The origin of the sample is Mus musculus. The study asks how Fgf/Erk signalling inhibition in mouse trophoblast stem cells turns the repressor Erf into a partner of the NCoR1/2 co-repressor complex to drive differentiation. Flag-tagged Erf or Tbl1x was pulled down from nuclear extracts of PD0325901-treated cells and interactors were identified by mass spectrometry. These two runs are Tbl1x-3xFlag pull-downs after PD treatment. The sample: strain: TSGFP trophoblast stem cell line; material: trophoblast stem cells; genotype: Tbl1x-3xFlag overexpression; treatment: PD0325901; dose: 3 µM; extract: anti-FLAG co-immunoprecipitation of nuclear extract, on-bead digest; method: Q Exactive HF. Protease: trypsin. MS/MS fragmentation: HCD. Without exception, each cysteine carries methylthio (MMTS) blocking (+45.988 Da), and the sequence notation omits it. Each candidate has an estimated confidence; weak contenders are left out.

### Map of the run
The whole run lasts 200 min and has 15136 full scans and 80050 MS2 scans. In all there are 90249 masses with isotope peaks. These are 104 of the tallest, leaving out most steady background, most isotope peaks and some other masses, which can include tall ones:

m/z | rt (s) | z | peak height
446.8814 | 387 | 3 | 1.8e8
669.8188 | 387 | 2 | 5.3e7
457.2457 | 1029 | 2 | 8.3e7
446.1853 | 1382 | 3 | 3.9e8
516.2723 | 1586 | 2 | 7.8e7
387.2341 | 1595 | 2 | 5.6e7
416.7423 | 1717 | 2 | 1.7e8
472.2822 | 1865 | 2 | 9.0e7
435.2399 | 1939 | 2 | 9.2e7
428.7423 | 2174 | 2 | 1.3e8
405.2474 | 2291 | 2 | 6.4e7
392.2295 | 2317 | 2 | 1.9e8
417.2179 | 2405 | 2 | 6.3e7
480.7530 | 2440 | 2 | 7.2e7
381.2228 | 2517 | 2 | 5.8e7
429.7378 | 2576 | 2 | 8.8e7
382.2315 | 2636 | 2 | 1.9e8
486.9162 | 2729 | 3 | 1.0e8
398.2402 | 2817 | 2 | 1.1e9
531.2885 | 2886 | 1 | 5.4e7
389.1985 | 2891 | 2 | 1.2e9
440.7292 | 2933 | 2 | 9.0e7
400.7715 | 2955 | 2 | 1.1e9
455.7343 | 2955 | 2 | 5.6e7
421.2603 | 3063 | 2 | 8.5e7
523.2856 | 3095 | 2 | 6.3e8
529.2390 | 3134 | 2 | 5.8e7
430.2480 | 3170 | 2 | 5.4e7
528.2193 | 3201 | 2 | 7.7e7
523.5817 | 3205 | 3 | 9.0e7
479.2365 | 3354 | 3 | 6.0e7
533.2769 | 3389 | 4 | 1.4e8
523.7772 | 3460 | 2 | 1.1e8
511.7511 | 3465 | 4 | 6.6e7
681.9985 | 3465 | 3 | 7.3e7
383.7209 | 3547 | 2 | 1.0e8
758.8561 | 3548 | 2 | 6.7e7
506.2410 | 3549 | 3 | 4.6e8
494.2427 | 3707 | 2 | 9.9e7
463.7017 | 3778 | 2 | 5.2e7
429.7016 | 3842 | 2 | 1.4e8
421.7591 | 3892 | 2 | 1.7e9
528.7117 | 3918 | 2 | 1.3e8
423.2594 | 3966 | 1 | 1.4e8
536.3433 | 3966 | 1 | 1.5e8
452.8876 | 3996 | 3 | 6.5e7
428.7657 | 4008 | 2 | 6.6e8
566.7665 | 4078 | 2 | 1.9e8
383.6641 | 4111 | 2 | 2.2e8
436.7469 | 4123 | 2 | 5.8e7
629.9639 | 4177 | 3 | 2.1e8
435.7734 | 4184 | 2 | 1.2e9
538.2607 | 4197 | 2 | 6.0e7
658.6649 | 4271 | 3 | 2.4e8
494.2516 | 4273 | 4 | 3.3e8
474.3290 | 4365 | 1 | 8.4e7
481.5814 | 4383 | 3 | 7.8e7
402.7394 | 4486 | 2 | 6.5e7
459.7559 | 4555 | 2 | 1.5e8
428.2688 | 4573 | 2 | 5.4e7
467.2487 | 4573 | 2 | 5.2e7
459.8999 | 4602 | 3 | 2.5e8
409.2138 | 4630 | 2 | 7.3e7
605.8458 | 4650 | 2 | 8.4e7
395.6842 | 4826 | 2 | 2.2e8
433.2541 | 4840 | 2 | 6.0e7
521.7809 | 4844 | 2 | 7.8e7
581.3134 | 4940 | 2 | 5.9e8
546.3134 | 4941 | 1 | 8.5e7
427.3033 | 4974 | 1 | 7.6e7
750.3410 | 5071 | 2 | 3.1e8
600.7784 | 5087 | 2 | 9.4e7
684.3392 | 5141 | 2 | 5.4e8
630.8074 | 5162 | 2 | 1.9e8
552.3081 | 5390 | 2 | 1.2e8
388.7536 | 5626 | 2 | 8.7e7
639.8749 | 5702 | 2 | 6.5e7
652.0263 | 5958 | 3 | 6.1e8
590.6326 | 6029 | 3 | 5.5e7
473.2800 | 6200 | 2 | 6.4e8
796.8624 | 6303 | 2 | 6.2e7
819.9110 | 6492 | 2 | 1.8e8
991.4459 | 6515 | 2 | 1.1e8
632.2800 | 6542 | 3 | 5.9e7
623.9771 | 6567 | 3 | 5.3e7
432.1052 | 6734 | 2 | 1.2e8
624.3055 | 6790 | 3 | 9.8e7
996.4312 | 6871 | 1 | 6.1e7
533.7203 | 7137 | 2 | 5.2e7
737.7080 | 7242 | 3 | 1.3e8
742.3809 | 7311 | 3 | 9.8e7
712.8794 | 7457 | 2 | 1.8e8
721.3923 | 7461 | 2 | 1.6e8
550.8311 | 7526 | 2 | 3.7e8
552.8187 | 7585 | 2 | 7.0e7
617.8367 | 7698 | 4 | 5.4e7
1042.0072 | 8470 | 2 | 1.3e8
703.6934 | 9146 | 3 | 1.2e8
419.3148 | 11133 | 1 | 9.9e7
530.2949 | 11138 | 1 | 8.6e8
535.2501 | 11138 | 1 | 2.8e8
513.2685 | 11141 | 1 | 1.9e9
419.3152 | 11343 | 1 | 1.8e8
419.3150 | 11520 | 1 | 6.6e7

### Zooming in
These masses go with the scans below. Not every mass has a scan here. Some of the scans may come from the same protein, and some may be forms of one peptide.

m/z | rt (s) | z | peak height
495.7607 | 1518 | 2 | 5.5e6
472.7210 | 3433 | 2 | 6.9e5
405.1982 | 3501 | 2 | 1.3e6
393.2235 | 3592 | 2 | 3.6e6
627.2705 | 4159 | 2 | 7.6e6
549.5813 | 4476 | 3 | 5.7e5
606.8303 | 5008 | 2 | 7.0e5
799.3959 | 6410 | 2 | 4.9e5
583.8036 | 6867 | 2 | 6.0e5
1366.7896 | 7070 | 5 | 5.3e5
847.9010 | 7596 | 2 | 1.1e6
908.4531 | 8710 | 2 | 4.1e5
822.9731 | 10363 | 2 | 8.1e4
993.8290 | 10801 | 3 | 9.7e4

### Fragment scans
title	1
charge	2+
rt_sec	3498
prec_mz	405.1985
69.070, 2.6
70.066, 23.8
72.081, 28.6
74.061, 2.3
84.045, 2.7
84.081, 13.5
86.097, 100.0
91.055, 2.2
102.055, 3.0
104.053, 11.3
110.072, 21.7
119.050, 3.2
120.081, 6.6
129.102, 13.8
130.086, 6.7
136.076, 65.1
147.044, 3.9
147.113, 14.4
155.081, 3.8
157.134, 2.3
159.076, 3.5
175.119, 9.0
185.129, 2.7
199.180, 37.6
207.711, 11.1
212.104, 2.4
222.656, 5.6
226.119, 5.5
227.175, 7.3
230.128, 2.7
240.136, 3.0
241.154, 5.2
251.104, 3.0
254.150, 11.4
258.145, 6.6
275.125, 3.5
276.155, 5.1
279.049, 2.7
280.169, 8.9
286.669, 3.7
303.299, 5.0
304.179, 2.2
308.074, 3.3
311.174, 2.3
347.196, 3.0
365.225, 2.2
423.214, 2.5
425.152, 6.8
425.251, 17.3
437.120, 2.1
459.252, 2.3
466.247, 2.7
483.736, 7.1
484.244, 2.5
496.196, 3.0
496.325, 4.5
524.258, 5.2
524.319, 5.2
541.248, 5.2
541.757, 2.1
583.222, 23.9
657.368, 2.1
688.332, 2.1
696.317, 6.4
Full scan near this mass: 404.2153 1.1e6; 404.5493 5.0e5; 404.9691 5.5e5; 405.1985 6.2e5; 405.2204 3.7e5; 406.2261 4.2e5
Annotated peaks: [(147.11, "y(1)+"), (276.16, "y(2)+"), (425.15, "y(3)+"), (583.22, "y(5)+"), (227.18, "b(2)+"), (129.10, "y(1)-H2O+"), (130.09, "y(1)-NH3+"), (258.15, "y(2)-H2O+"), (199.18, "a(2)+"), (308.07, "SAC internal"), (84.05, "immonium E-H2O"), (84.08, "immonium K-NH3"), (86.10, "immonium L/I"), (102.06, "immonium E")]
Putative peptide: ILSACEK (high, 99%)
Protein: Coatomer subunit alpha (Copa, Q8CIE6)

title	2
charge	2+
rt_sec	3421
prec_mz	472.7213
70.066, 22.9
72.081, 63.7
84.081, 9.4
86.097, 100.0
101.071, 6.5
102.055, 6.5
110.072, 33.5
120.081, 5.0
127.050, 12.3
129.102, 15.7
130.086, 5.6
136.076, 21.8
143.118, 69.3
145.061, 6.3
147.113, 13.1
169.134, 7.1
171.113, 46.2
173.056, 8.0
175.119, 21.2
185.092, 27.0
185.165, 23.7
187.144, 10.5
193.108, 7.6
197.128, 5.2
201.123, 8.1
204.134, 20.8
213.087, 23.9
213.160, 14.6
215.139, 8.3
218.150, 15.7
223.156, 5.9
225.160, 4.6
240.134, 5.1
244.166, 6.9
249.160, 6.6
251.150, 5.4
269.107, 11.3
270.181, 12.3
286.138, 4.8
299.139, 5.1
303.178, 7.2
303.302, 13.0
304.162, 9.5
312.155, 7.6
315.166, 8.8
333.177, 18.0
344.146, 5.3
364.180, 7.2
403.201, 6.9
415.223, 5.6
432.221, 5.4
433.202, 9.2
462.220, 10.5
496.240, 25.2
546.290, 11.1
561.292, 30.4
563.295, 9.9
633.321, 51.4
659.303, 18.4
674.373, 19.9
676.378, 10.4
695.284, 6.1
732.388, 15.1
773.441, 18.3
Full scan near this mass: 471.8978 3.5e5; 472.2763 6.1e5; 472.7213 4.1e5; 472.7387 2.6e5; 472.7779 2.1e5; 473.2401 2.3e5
Annotated peaks: [(147.11, "y(1)+"), (204.13, "y(2)+"), (333.18, "y(3)+"), (496.24, "y(4)+"), (659.30, "y(5)+"), (173.06, "b(2)+"), (286.14, "b(3)+"), (129.10, "y(1)-H2O+"), (130.09, "y(1)-NH3+"), (315.17, "y(3)-H2O+"), (145.06, "a(2)+"), (84.08, "immonium K-NH3"), (86.10, "immonium L/I"), (102.06, "immonium E"), (136.08, "immonium Y")]
Putative peptide: GDLYYEGK (fairly high, 90%)
Protein: Splicing factor 3B subunit 2 (Sf3b2, Q3UJB0)

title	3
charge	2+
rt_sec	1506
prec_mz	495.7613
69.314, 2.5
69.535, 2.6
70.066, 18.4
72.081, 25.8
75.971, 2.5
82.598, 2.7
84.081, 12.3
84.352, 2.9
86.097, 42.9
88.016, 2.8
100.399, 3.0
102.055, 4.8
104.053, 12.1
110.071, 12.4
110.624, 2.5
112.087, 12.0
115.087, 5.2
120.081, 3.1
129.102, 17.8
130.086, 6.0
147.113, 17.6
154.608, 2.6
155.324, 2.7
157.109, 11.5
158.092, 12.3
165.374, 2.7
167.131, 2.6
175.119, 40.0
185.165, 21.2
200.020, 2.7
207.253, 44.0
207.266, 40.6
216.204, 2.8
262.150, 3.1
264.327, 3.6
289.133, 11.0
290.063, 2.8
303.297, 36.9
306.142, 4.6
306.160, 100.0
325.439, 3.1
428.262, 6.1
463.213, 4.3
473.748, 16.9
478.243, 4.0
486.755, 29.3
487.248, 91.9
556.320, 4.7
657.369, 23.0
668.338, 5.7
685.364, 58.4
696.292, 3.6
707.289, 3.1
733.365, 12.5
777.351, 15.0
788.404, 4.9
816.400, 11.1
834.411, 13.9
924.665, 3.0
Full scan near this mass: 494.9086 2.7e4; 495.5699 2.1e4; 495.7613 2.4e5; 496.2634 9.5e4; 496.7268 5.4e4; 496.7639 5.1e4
Annotated peaks: [(175.12, "y(1)+"), (306.16, "y(2)+"), (733.37, "y(6)+"), (834.41, "y(7)+"), (428.26, "b(4)+"), (556.32, "b(5)+"), (685.36, "b(6)+"), (816.40, "b(7)+"), (157.11, "y(1)-H2O+"), (158.09, "y(1)-NH3+"), (289.13, "y(2)-NH3+"), (668.34, "b(6)-NH3+"), (657.37, "a(6)+"), (788.40, "a(7)+"), (486.76, "precursor-H2O++"), (487.25, "precursor-NH3++"), (86.10, "immonium L/I"), (102.06, "immonium E"), (104.05, "immonium M"), (112.09, "immonium R-NH3")]
Putative peptide: RTGIQEMR (high, 99%)
Protein: Splicing factor 3B subunit 2 (Sf3b2, Q3UJB0)

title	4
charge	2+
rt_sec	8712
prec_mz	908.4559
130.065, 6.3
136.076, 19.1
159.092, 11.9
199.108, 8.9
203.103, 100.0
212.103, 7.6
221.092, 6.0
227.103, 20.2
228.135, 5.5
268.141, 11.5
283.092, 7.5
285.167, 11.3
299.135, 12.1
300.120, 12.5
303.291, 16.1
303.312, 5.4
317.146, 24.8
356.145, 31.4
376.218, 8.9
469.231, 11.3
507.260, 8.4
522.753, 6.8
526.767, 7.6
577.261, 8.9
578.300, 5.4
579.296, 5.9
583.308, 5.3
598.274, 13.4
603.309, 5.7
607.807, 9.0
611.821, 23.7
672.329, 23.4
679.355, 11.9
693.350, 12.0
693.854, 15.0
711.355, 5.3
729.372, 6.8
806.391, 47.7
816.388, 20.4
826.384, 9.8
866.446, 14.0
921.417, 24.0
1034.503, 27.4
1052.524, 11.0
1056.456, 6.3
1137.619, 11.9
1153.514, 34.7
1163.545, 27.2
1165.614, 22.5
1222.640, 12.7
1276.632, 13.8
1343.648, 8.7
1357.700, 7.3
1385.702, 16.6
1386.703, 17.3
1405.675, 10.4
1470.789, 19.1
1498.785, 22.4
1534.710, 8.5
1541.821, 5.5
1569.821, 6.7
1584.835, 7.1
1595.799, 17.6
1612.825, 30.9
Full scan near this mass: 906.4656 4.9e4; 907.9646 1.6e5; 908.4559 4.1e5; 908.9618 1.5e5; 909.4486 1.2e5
Annotated peaks: [(376.22, "y(3)+"), (507.26, "y(4)+"), (578.30, "y(5)+"), (806.39, "y(7)+"), (921.42, "y(8)+"), (1034.50, "y(9)+"), (1163.55, "y(10)+"), (1276.63, "y(11)+"), (1405.68, "y(12)+"), (1534.71, "y(13)+"), (816.39, "y(14)++"), (356.15, "PEE internal"), (469.23, "PEEL internal"), (598.27, "PEELE internal"), (711.36, "PEELEL internal")]
Putative peptide: LAPEELELDPMAMTQK (fairly high, 90%)
Protein: Splicing factor 3B subunit 2 (Sf3b2, Q3UJB0)

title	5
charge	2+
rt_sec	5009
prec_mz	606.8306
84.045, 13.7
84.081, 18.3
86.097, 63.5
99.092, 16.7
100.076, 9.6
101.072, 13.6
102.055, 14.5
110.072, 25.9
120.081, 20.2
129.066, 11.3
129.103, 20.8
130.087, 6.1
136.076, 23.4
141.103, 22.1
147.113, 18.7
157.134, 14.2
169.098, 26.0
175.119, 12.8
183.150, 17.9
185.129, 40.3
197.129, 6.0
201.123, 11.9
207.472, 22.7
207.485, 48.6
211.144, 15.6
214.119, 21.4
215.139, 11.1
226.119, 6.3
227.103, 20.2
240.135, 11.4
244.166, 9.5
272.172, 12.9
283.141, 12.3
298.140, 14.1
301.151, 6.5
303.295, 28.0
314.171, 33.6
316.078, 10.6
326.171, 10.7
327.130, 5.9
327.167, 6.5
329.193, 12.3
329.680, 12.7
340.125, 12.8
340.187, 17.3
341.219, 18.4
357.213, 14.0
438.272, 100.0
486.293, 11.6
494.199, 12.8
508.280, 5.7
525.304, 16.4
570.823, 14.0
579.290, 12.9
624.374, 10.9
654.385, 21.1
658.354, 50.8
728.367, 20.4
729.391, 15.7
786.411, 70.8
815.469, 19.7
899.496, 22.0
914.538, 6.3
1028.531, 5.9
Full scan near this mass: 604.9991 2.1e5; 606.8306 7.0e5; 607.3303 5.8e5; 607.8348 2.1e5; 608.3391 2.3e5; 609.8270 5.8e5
Annotated peaks: [(175.12, "y(1)+"), (658.35, "y(6)+"), (329.68, "y(6)++"), (729.39, "y(7)+"), (786.41, "y(8)+"), (899.50, "y(9)+"), (1028.53, "y(10)+"), (185.13, "b(2)+"), (314.17, "b(3)+"), (157.13, "a(2)+"), (226.12, "GAP internal"), (340.19, "PIQ[+0.9840] internal"), (84.05, "immonium E-H2O"), (86.10, "immonium L/I"), (102.06, "immonium E")]
Putative peptide: LAEIGAPIQ[+0.9840]GSR (fairly high, 90%)
Protein: Splicing factor 3B subunit 2 (Sf3b2, Q3UJB0)

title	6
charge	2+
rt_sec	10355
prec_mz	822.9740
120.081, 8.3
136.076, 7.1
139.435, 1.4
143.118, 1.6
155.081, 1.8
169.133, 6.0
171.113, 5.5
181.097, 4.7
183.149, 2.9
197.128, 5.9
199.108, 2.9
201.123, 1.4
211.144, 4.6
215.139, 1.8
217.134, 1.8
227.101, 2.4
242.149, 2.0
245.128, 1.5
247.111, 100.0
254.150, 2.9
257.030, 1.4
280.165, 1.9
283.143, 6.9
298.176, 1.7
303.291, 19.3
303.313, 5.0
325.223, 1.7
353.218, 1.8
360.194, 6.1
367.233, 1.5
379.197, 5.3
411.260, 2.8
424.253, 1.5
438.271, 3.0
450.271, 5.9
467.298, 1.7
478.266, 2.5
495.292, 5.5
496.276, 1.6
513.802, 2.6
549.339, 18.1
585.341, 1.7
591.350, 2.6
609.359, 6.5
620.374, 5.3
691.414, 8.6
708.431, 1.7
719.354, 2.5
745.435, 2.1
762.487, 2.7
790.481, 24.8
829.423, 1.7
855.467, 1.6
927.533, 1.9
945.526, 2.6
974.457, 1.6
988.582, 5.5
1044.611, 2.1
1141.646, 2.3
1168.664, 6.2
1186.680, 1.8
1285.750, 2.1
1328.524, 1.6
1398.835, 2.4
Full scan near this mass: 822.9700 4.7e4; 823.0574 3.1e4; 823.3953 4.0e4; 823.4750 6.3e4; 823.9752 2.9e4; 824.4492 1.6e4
Annotated peaks: [(247.11, "y(2)+"), (360.19, "y(3)+"), (855.47, "y(8)+"), (171.11, "b(2)+"), (242.15, "b(3)+"), (438.27, "b(5)+"), (495.29, "b(6)+"), (691.41, "b(8)+"), (790.48, "b(9)+"), (988.58, "b(11)+"), (1186.68, "b(13)+"), (1285.75, "b(14)+"), (1398.84, "b(15)+"), (1168.66, "b(13)-H2O+"), (143.12, "a(2)+"), (467.30, "a(6)+"), (762.49, "a(9)+"), (155.08, "GP internal"), (169.13, "PV-CO internal"), (181.10, "PT-H2O internal"), (183.15, "LP-CO internal"), (197.13, "PV internal"), (199.11, "PT internal"), (201.12, "TV internal"), (211.14, "LP internal"), (254.15, "PVG internal"), (280.17, "VPT-H2O internal"), (298.18, "VPT internal"), (353.22, "VGPV internal"), (411.26, "PTVL internal"), (450.27, "PVGPV internal"), (496.28, "PTPTV internal"), (549.34, "PVGPVV internal"), (591.35, "PVVPTP internal"), (609.36, "PTPTVL internal")]
Putative peptide: VAAPVGPVVPTPTVLPM (high, 99%)
Protein: Splicing factor 3B subunit 2 (Sf3b2, Q3UJB0)

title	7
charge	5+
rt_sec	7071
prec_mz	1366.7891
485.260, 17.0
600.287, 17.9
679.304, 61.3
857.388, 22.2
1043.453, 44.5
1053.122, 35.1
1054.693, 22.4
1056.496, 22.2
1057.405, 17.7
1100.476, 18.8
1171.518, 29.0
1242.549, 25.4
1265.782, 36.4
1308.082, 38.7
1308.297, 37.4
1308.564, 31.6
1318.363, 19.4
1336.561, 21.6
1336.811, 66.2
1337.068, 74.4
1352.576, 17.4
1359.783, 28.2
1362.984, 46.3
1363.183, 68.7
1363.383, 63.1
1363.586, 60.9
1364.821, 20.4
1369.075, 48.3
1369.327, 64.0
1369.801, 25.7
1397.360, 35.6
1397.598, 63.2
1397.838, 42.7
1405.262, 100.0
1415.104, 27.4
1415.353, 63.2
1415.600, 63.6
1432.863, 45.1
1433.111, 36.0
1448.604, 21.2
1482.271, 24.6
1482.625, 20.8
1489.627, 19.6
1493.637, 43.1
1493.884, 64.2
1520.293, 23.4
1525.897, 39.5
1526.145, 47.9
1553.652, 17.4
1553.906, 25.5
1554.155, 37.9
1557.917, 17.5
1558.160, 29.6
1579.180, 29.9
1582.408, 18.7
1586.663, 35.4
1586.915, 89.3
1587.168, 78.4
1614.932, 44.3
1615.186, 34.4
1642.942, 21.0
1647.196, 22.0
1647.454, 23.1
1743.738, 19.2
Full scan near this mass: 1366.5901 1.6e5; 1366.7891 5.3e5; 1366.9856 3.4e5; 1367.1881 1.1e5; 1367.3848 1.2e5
Annotated peaks: no ion series assigned
Putative peptide: no reliable match

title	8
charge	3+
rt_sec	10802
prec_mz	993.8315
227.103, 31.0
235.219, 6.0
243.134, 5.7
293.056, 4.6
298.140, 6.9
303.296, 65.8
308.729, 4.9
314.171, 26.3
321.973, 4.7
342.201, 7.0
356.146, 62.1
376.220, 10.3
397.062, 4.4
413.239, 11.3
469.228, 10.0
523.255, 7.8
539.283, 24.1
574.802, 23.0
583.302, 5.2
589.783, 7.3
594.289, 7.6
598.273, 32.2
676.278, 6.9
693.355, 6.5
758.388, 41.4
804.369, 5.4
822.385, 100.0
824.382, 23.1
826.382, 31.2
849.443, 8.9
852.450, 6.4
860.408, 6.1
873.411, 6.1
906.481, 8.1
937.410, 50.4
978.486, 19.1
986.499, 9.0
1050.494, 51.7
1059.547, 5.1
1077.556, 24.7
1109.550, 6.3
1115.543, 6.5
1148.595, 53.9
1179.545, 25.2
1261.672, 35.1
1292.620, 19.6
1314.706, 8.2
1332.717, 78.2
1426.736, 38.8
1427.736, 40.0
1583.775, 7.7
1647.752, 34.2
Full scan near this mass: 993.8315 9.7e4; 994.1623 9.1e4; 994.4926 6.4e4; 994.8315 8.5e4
Annotated peaks: [(376.22, "y(3)+"), (523.26, "y(4)+"), (594.29, "y(5)+"), (822.39, "y(7)+"), (937.41, "y(8)+"), (1050.49, "y(9)+"), (1179.55, "y(10)+"), (1292.62, "y(11)+"), (1647.75, "y(14)+"), (824.38, "y(14)++"), (1115.54, "y(20)++"), (693.36, "b(7)+"), (849.44, "b(9)+"), (978.49, "b(10)+"), (1077.56, "b(11)+"), (1148.60, "b(12)+"), (1261.67, "b(13)+"), (1332.72, "b(14)+"), (758.39, "y(7)-CH4SO+"), (804.37, "y(7)-H2O+"), (873.41, "y(8)-CH4SO+"), (986.50, "y(9)-CH4SO+"), (1059.55, "b(11)-H2O+"), (1314.71, "b(14)-H2O+"), (227.10, "PE internal"), (243.13, "EL internal"), (298.14, "APE internal"), (356.15, "PEE internal"), (413.24, "EVAL internal"), (469.23, "PEEL internal"), (598.27, "PEELE internal"), (676.28, "PMAM[+15.9949]TQ internal")]
Putative peptide: GPAPELQGVEVALAPEELELDPMAM[+15.9949]TQK (high, 98%)
Protein: Splicing factor 3B subunit 2 (Sf3b2, Q3UJB0)

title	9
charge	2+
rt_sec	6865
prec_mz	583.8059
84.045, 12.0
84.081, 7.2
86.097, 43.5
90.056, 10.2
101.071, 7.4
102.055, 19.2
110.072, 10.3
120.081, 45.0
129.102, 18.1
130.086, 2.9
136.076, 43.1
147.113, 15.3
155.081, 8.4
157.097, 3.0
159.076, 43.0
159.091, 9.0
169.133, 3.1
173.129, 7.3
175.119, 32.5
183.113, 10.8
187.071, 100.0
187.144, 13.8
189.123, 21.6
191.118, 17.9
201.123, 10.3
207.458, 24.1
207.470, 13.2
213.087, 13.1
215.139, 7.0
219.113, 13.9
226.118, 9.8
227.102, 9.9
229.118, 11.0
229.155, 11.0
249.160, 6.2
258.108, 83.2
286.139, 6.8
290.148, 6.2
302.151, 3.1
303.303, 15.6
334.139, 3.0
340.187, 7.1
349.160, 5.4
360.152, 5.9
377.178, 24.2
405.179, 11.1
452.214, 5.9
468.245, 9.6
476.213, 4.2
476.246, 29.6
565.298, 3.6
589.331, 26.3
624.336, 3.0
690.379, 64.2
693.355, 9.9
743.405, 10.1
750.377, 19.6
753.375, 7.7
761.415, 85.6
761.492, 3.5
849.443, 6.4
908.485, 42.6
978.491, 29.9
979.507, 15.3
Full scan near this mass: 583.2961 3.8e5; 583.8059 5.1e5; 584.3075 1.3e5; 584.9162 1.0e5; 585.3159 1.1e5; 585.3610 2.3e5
Against scan 8, the neutral mass is about 1812.88 Da lighter. The peaks in common include scan 8's b(7)+, b(9)+ and b(10)+.
Annotated peaks: [(90.06, "y(1)+"), (189.12, "y(2)+"), (155.08, "b(2)+"), (226.12, "b(3)+"), (452.21, "b(5)+"), (565.30, "b(6)+"), (693.36, "b(7)+"), (750.38, "b(8)+"), (849.44, "b(9)+"), (978.49, "b(10)+"), (84.05, "immonium E-H2O"), (86.10, "immonium L/I"), (101.07, "immonium Q"), (102.06, "immonium E")]
Putative peptide: GPAPELQGVEVA (fairly high, 90%)
Protein: Splicing factor 3B subunit 2 (Sf3b2, Q3UJB0)

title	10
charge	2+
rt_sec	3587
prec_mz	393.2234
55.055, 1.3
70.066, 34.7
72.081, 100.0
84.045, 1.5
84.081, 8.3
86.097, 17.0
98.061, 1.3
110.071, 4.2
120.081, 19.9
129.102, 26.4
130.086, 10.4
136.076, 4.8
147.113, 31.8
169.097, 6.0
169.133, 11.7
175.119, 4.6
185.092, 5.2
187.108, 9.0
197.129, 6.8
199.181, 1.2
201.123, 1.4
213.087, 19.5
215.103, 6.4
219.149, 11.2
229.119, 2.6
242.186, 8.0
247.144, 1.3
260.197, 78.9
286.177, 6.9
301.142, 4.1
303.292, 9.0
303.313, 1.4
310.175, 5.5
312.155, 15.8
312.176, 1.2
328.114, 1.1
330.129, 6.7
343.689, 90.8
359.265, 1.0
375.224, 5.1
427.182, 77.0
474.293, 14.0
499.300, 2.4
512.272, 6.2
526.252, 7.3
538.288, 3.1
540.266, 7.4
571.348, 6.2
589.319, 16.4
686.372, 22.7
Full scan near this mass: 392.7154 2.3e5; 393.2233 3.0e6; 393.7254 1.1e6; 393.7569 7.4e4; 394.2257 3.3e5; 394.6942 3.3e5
Annotated peaks: [(147.11, "y(1)+"), (260.20, "y(2)+"), (375.22, "y(3)+"), (474.29, "y(4)+"), (589.32, "y(5)+"), (686.37, "y(6)+"), (343.69, "y(6)++"), (197.13, "b(2)+"), (312.16, "b(3)+"), (526.25, "b(5)+"), (129.10, "y(1)-H2O+"), (130.09, "y(1)-NH3+"), (242.19, "y(2)-H2O+"), (169.13, "a(2)+"), (185.09, "PD-CO internal"), (187.11, "DV-CO internal"), (201.12, "DI-CO internal"), (213.09, "PD internal"), (215.10, "DV internal"), (229.12, "DI internal"), (330.13, "DVD internal"), (427.18, "PDVD internal"), (540.27, "PDVDI internal"), (70.07, "immonium P"), (72.08, "immonium V"), (84.08, "immonium K-NH3"), (86.10, "immonium L/I")]
Putative peptide: VPDVDIK (fairly high, 90%)
Protein: AHNAK nucleoprotein (Ahnak, E9Q616)

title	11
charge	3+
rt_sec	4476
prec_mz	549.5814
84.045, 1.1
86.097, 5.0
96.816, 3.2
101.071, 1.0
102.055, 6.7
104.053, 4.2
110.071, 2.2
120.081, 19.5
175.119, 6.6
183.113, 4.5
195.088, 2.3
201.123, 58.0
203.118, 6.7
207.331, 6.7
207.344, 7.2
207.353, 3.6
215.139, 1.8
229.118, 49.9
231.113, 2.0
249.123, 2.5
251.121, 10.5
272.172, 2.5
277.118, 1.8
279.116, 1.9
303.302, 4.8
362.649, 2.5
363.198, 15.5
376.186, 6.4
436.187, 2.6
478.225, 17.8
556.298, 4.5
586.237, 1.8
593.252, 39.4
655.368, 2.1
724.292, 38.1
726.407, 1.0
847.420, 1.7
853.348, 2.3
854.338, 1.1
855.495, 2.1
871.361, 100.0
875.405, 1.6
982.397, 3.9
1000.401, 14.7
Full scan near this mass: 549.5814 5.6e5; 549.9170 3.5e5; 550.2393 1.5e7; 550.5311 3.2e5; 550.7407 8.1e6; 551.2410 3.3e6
Annotated peaks: [(175.12, "y(1)+"), (272.17, "y(2)+"), (556.30, "y(4)+"), (655.37, "y(5)+"), (726.41, "y(6)+"), (875.41, "y(7)+"), (195.09, "b(2)+"), (586.24, "b(5)+"), (110.07, "immonium H"), (120.08, "immonium F")]
Putative peptide: GHYNNVSCAVFHPR (fairly high, 90%)
Protein: Coatomer subunit alpha (Copa, Q8CIE6)
Likely co-fragmented peptide: VEFMDDTSR, charge 2, m/z 550.24; its peaks: b(2)+ 229.12, y(3)+ 363.20, b(3)+ 376.19, y(4)+ 478.23, y(5)+ 593.25, y(6)+ 724.29, y(7)+ 871.36, y(8)+ 1000.40

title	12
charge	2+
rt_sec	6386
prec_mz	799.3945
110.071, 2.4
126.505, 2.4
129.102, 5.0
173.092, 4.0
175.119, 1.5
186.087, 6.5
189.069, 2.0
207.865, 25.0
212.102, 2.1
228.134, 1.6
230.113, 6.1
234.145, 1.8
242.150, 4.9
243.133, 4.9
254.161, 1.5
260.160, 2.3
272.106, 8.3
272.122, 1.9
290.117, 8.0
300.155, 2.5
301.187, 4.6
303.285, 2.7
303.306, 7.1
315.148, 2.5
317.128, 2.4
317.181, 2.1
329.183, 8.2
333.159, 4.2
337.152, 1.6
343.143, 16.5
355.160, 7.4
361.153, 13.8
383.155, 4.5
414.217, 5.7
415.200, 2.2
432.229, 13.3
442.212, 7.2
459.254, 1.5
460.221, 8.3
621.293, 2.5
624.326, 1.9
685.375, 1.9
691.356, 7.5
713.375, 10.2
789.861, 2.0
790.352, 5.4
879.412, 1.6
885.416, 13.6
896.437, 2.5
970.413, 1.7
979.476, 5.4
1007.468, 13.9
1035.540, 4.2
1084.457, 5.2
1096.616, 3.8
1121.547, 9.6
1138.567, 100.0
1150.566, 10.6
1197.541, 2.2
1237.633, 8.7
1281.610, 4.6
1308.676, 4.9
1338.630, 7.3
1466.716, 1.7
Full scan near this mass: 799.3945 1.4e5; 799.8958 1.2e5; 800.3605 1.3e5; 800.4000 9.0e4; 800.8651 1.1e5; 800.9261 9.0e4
Annotated peaks: [(260.16, "y(2)+"), (317.18, "y(3)+"), (885.42, "y(8)+"), (1138.57, "y(10)+"), (1237.63, "y(11)+"), (1308.68, "y(12)+"), (189.07, "b(2)+"), (290.12, "b(3)+"), (361.15, "b(4)+"), (460.22, "b(5)+"), (713.38, "b(7)+"), (1035.54, "b(10)+"), (1150.57, "b(11)+"), (1281.61, "b(12)+"), (1338.63, "b(13)+"), (242.15, "y(2)-H2O+"), (243.13, "y(2)-NH3+"), (300.16, "y(3)-NH3+"), (1121.55, "y(10)-NH3+"), (272.11, "b(3)-H2O+"), (343.14, "b(4)-H2O+"), (442.21, "b(5)-H2O+"), (333.16, "a(4)+"), (432.23, "a(5)+"), (173.09, "TA internal"), (186.09, "GQ internal"), (212.10, "GTA-H2O internal"), (230.11, "GTA internal"), (254.16, "PR internal"), (317.13, "MGQ internal"), (329.18, "GTAV internal"), (691.36, "PRPPQD internal")]
Putative peptide: MGTAVPRPPQDMGQL (high, 99%)
Protein: Splicing factor 3B subunit 2 (Sf3b2, Q3UJB0)

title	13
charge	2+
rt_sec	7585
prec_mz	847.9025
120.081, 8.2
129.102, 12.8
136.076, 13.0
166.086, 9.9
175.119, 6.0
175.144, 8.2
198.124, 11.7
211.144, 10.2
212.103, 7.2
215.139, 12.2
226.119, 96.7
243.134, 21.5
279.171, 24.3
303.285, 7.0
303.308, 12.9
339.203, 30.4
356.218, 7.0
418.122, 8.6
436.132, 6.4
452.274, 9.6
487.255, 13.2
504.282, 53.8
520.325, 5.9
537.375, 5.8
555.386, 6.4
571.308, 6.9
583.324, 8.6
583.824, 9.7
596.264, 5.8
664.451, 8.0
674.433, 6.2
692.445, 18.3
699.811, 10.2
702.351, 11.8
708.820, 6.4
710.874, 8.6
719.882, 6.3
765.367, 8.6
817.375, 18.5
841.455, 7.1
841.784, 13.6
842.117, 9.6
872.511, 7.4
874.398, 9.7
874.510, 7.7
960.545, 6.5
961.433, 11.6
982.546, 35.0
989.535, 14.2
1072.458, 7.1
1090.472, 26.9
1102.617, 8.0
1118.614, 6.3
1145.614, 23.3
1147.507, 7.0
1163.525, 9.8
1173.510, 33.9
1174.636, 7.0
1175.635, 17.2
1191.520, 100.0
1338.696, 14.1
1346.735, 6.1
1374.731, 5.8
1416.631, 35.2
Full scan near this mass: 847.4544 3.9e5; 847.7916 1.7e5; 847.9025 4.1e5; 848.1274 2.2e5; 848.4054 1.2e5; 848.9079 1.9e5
Annotated peaks: [(166.09, "y(1)+"), (279.17, "y(2)+"), (504.28, "y(4)+"), (571.31, "b(5)+"), (702.35, "b(6)+"), (817.38, "b(7)+"), (874.40, "b(8)+"), (961.43, "b(9)+"), (1090.47, "b(10)+"), (1191.52, "b(11)+"), (596.26, "b(11)++"), (1416.63, "b(13)+"), (708.82, "b(13)++"), (765.37, "b(14)++"), (487.26, "y(4)-NH3+"), (1072.46, "b(10)-H2O+"), (1173.51, "b(11)-H2O+"), (699.81, "b(13)-H2O++"), (1163.53, "a(11)+"), (198.12, "PQ-CO internal"), (215.14, "IE-CO internal"), (226.12, "PQ internal"), (243.13, "IE internal"), (339.20, "PQL internal"), (120.08, "immonium F")]
Putative peptide: KIEEAMDGSETPQLF (high, 99%)
Protein: Splicing factor 3B subunit 2 (Sf3b2, Q3UJB0)

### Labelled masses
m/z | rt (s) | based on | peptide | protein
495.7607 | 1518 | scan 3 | RTGIQEMR | Sf3b2
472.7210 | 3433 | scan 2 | GDLYYEGK | Sf3b2
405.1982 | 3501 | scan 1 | ILSACEK | Copa
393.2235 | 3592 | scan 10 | VPDVDIK | Ahnak
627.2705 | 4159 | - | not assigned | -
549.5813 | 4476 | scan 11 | GHYNNVSCAVFHPR | Copa
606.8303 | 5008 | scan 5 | LAEIGAPIQ[+0.9840]GSR | Sf3b2
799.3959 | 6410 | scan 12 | MGTAVPRPPQDMGQL | Sf3b2
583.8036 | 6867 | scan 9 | GPAPELQGVEVA | Sf3b2
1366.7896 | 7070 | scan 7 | not assigned | -
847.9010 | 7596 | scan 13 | KIEEAMDGSETPQLF | Sf3b2
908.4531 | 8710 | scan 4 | LAPEELELDPMAMTQK | Sf3b2
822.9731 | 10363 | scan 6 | VAAPVGPVVPTPTVLPM | Sf3b2
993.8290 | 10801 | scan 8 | GPAPELQGVEVALAPEELELDPMAM[+15.9949]TQK | Sf3b2

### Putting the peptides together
- Scans 1 and 11: 2 peptides of Coatomer subunit alpha (Copa, Q8CIE6). These scans cover residues 247-260 and 1144-1150 of its 1224 residues.
- Scans 2, 3, 4, 5, 6, 8, 9, 12 and 13: 9 peptides of Splicing factor 3B subunit 2 (Sf3b2, Q3UJB0). These scans cover residues 36-47, 182-196, 206-222, 513-520, 571-578, 753-767 and 799-826 of its 878 residues.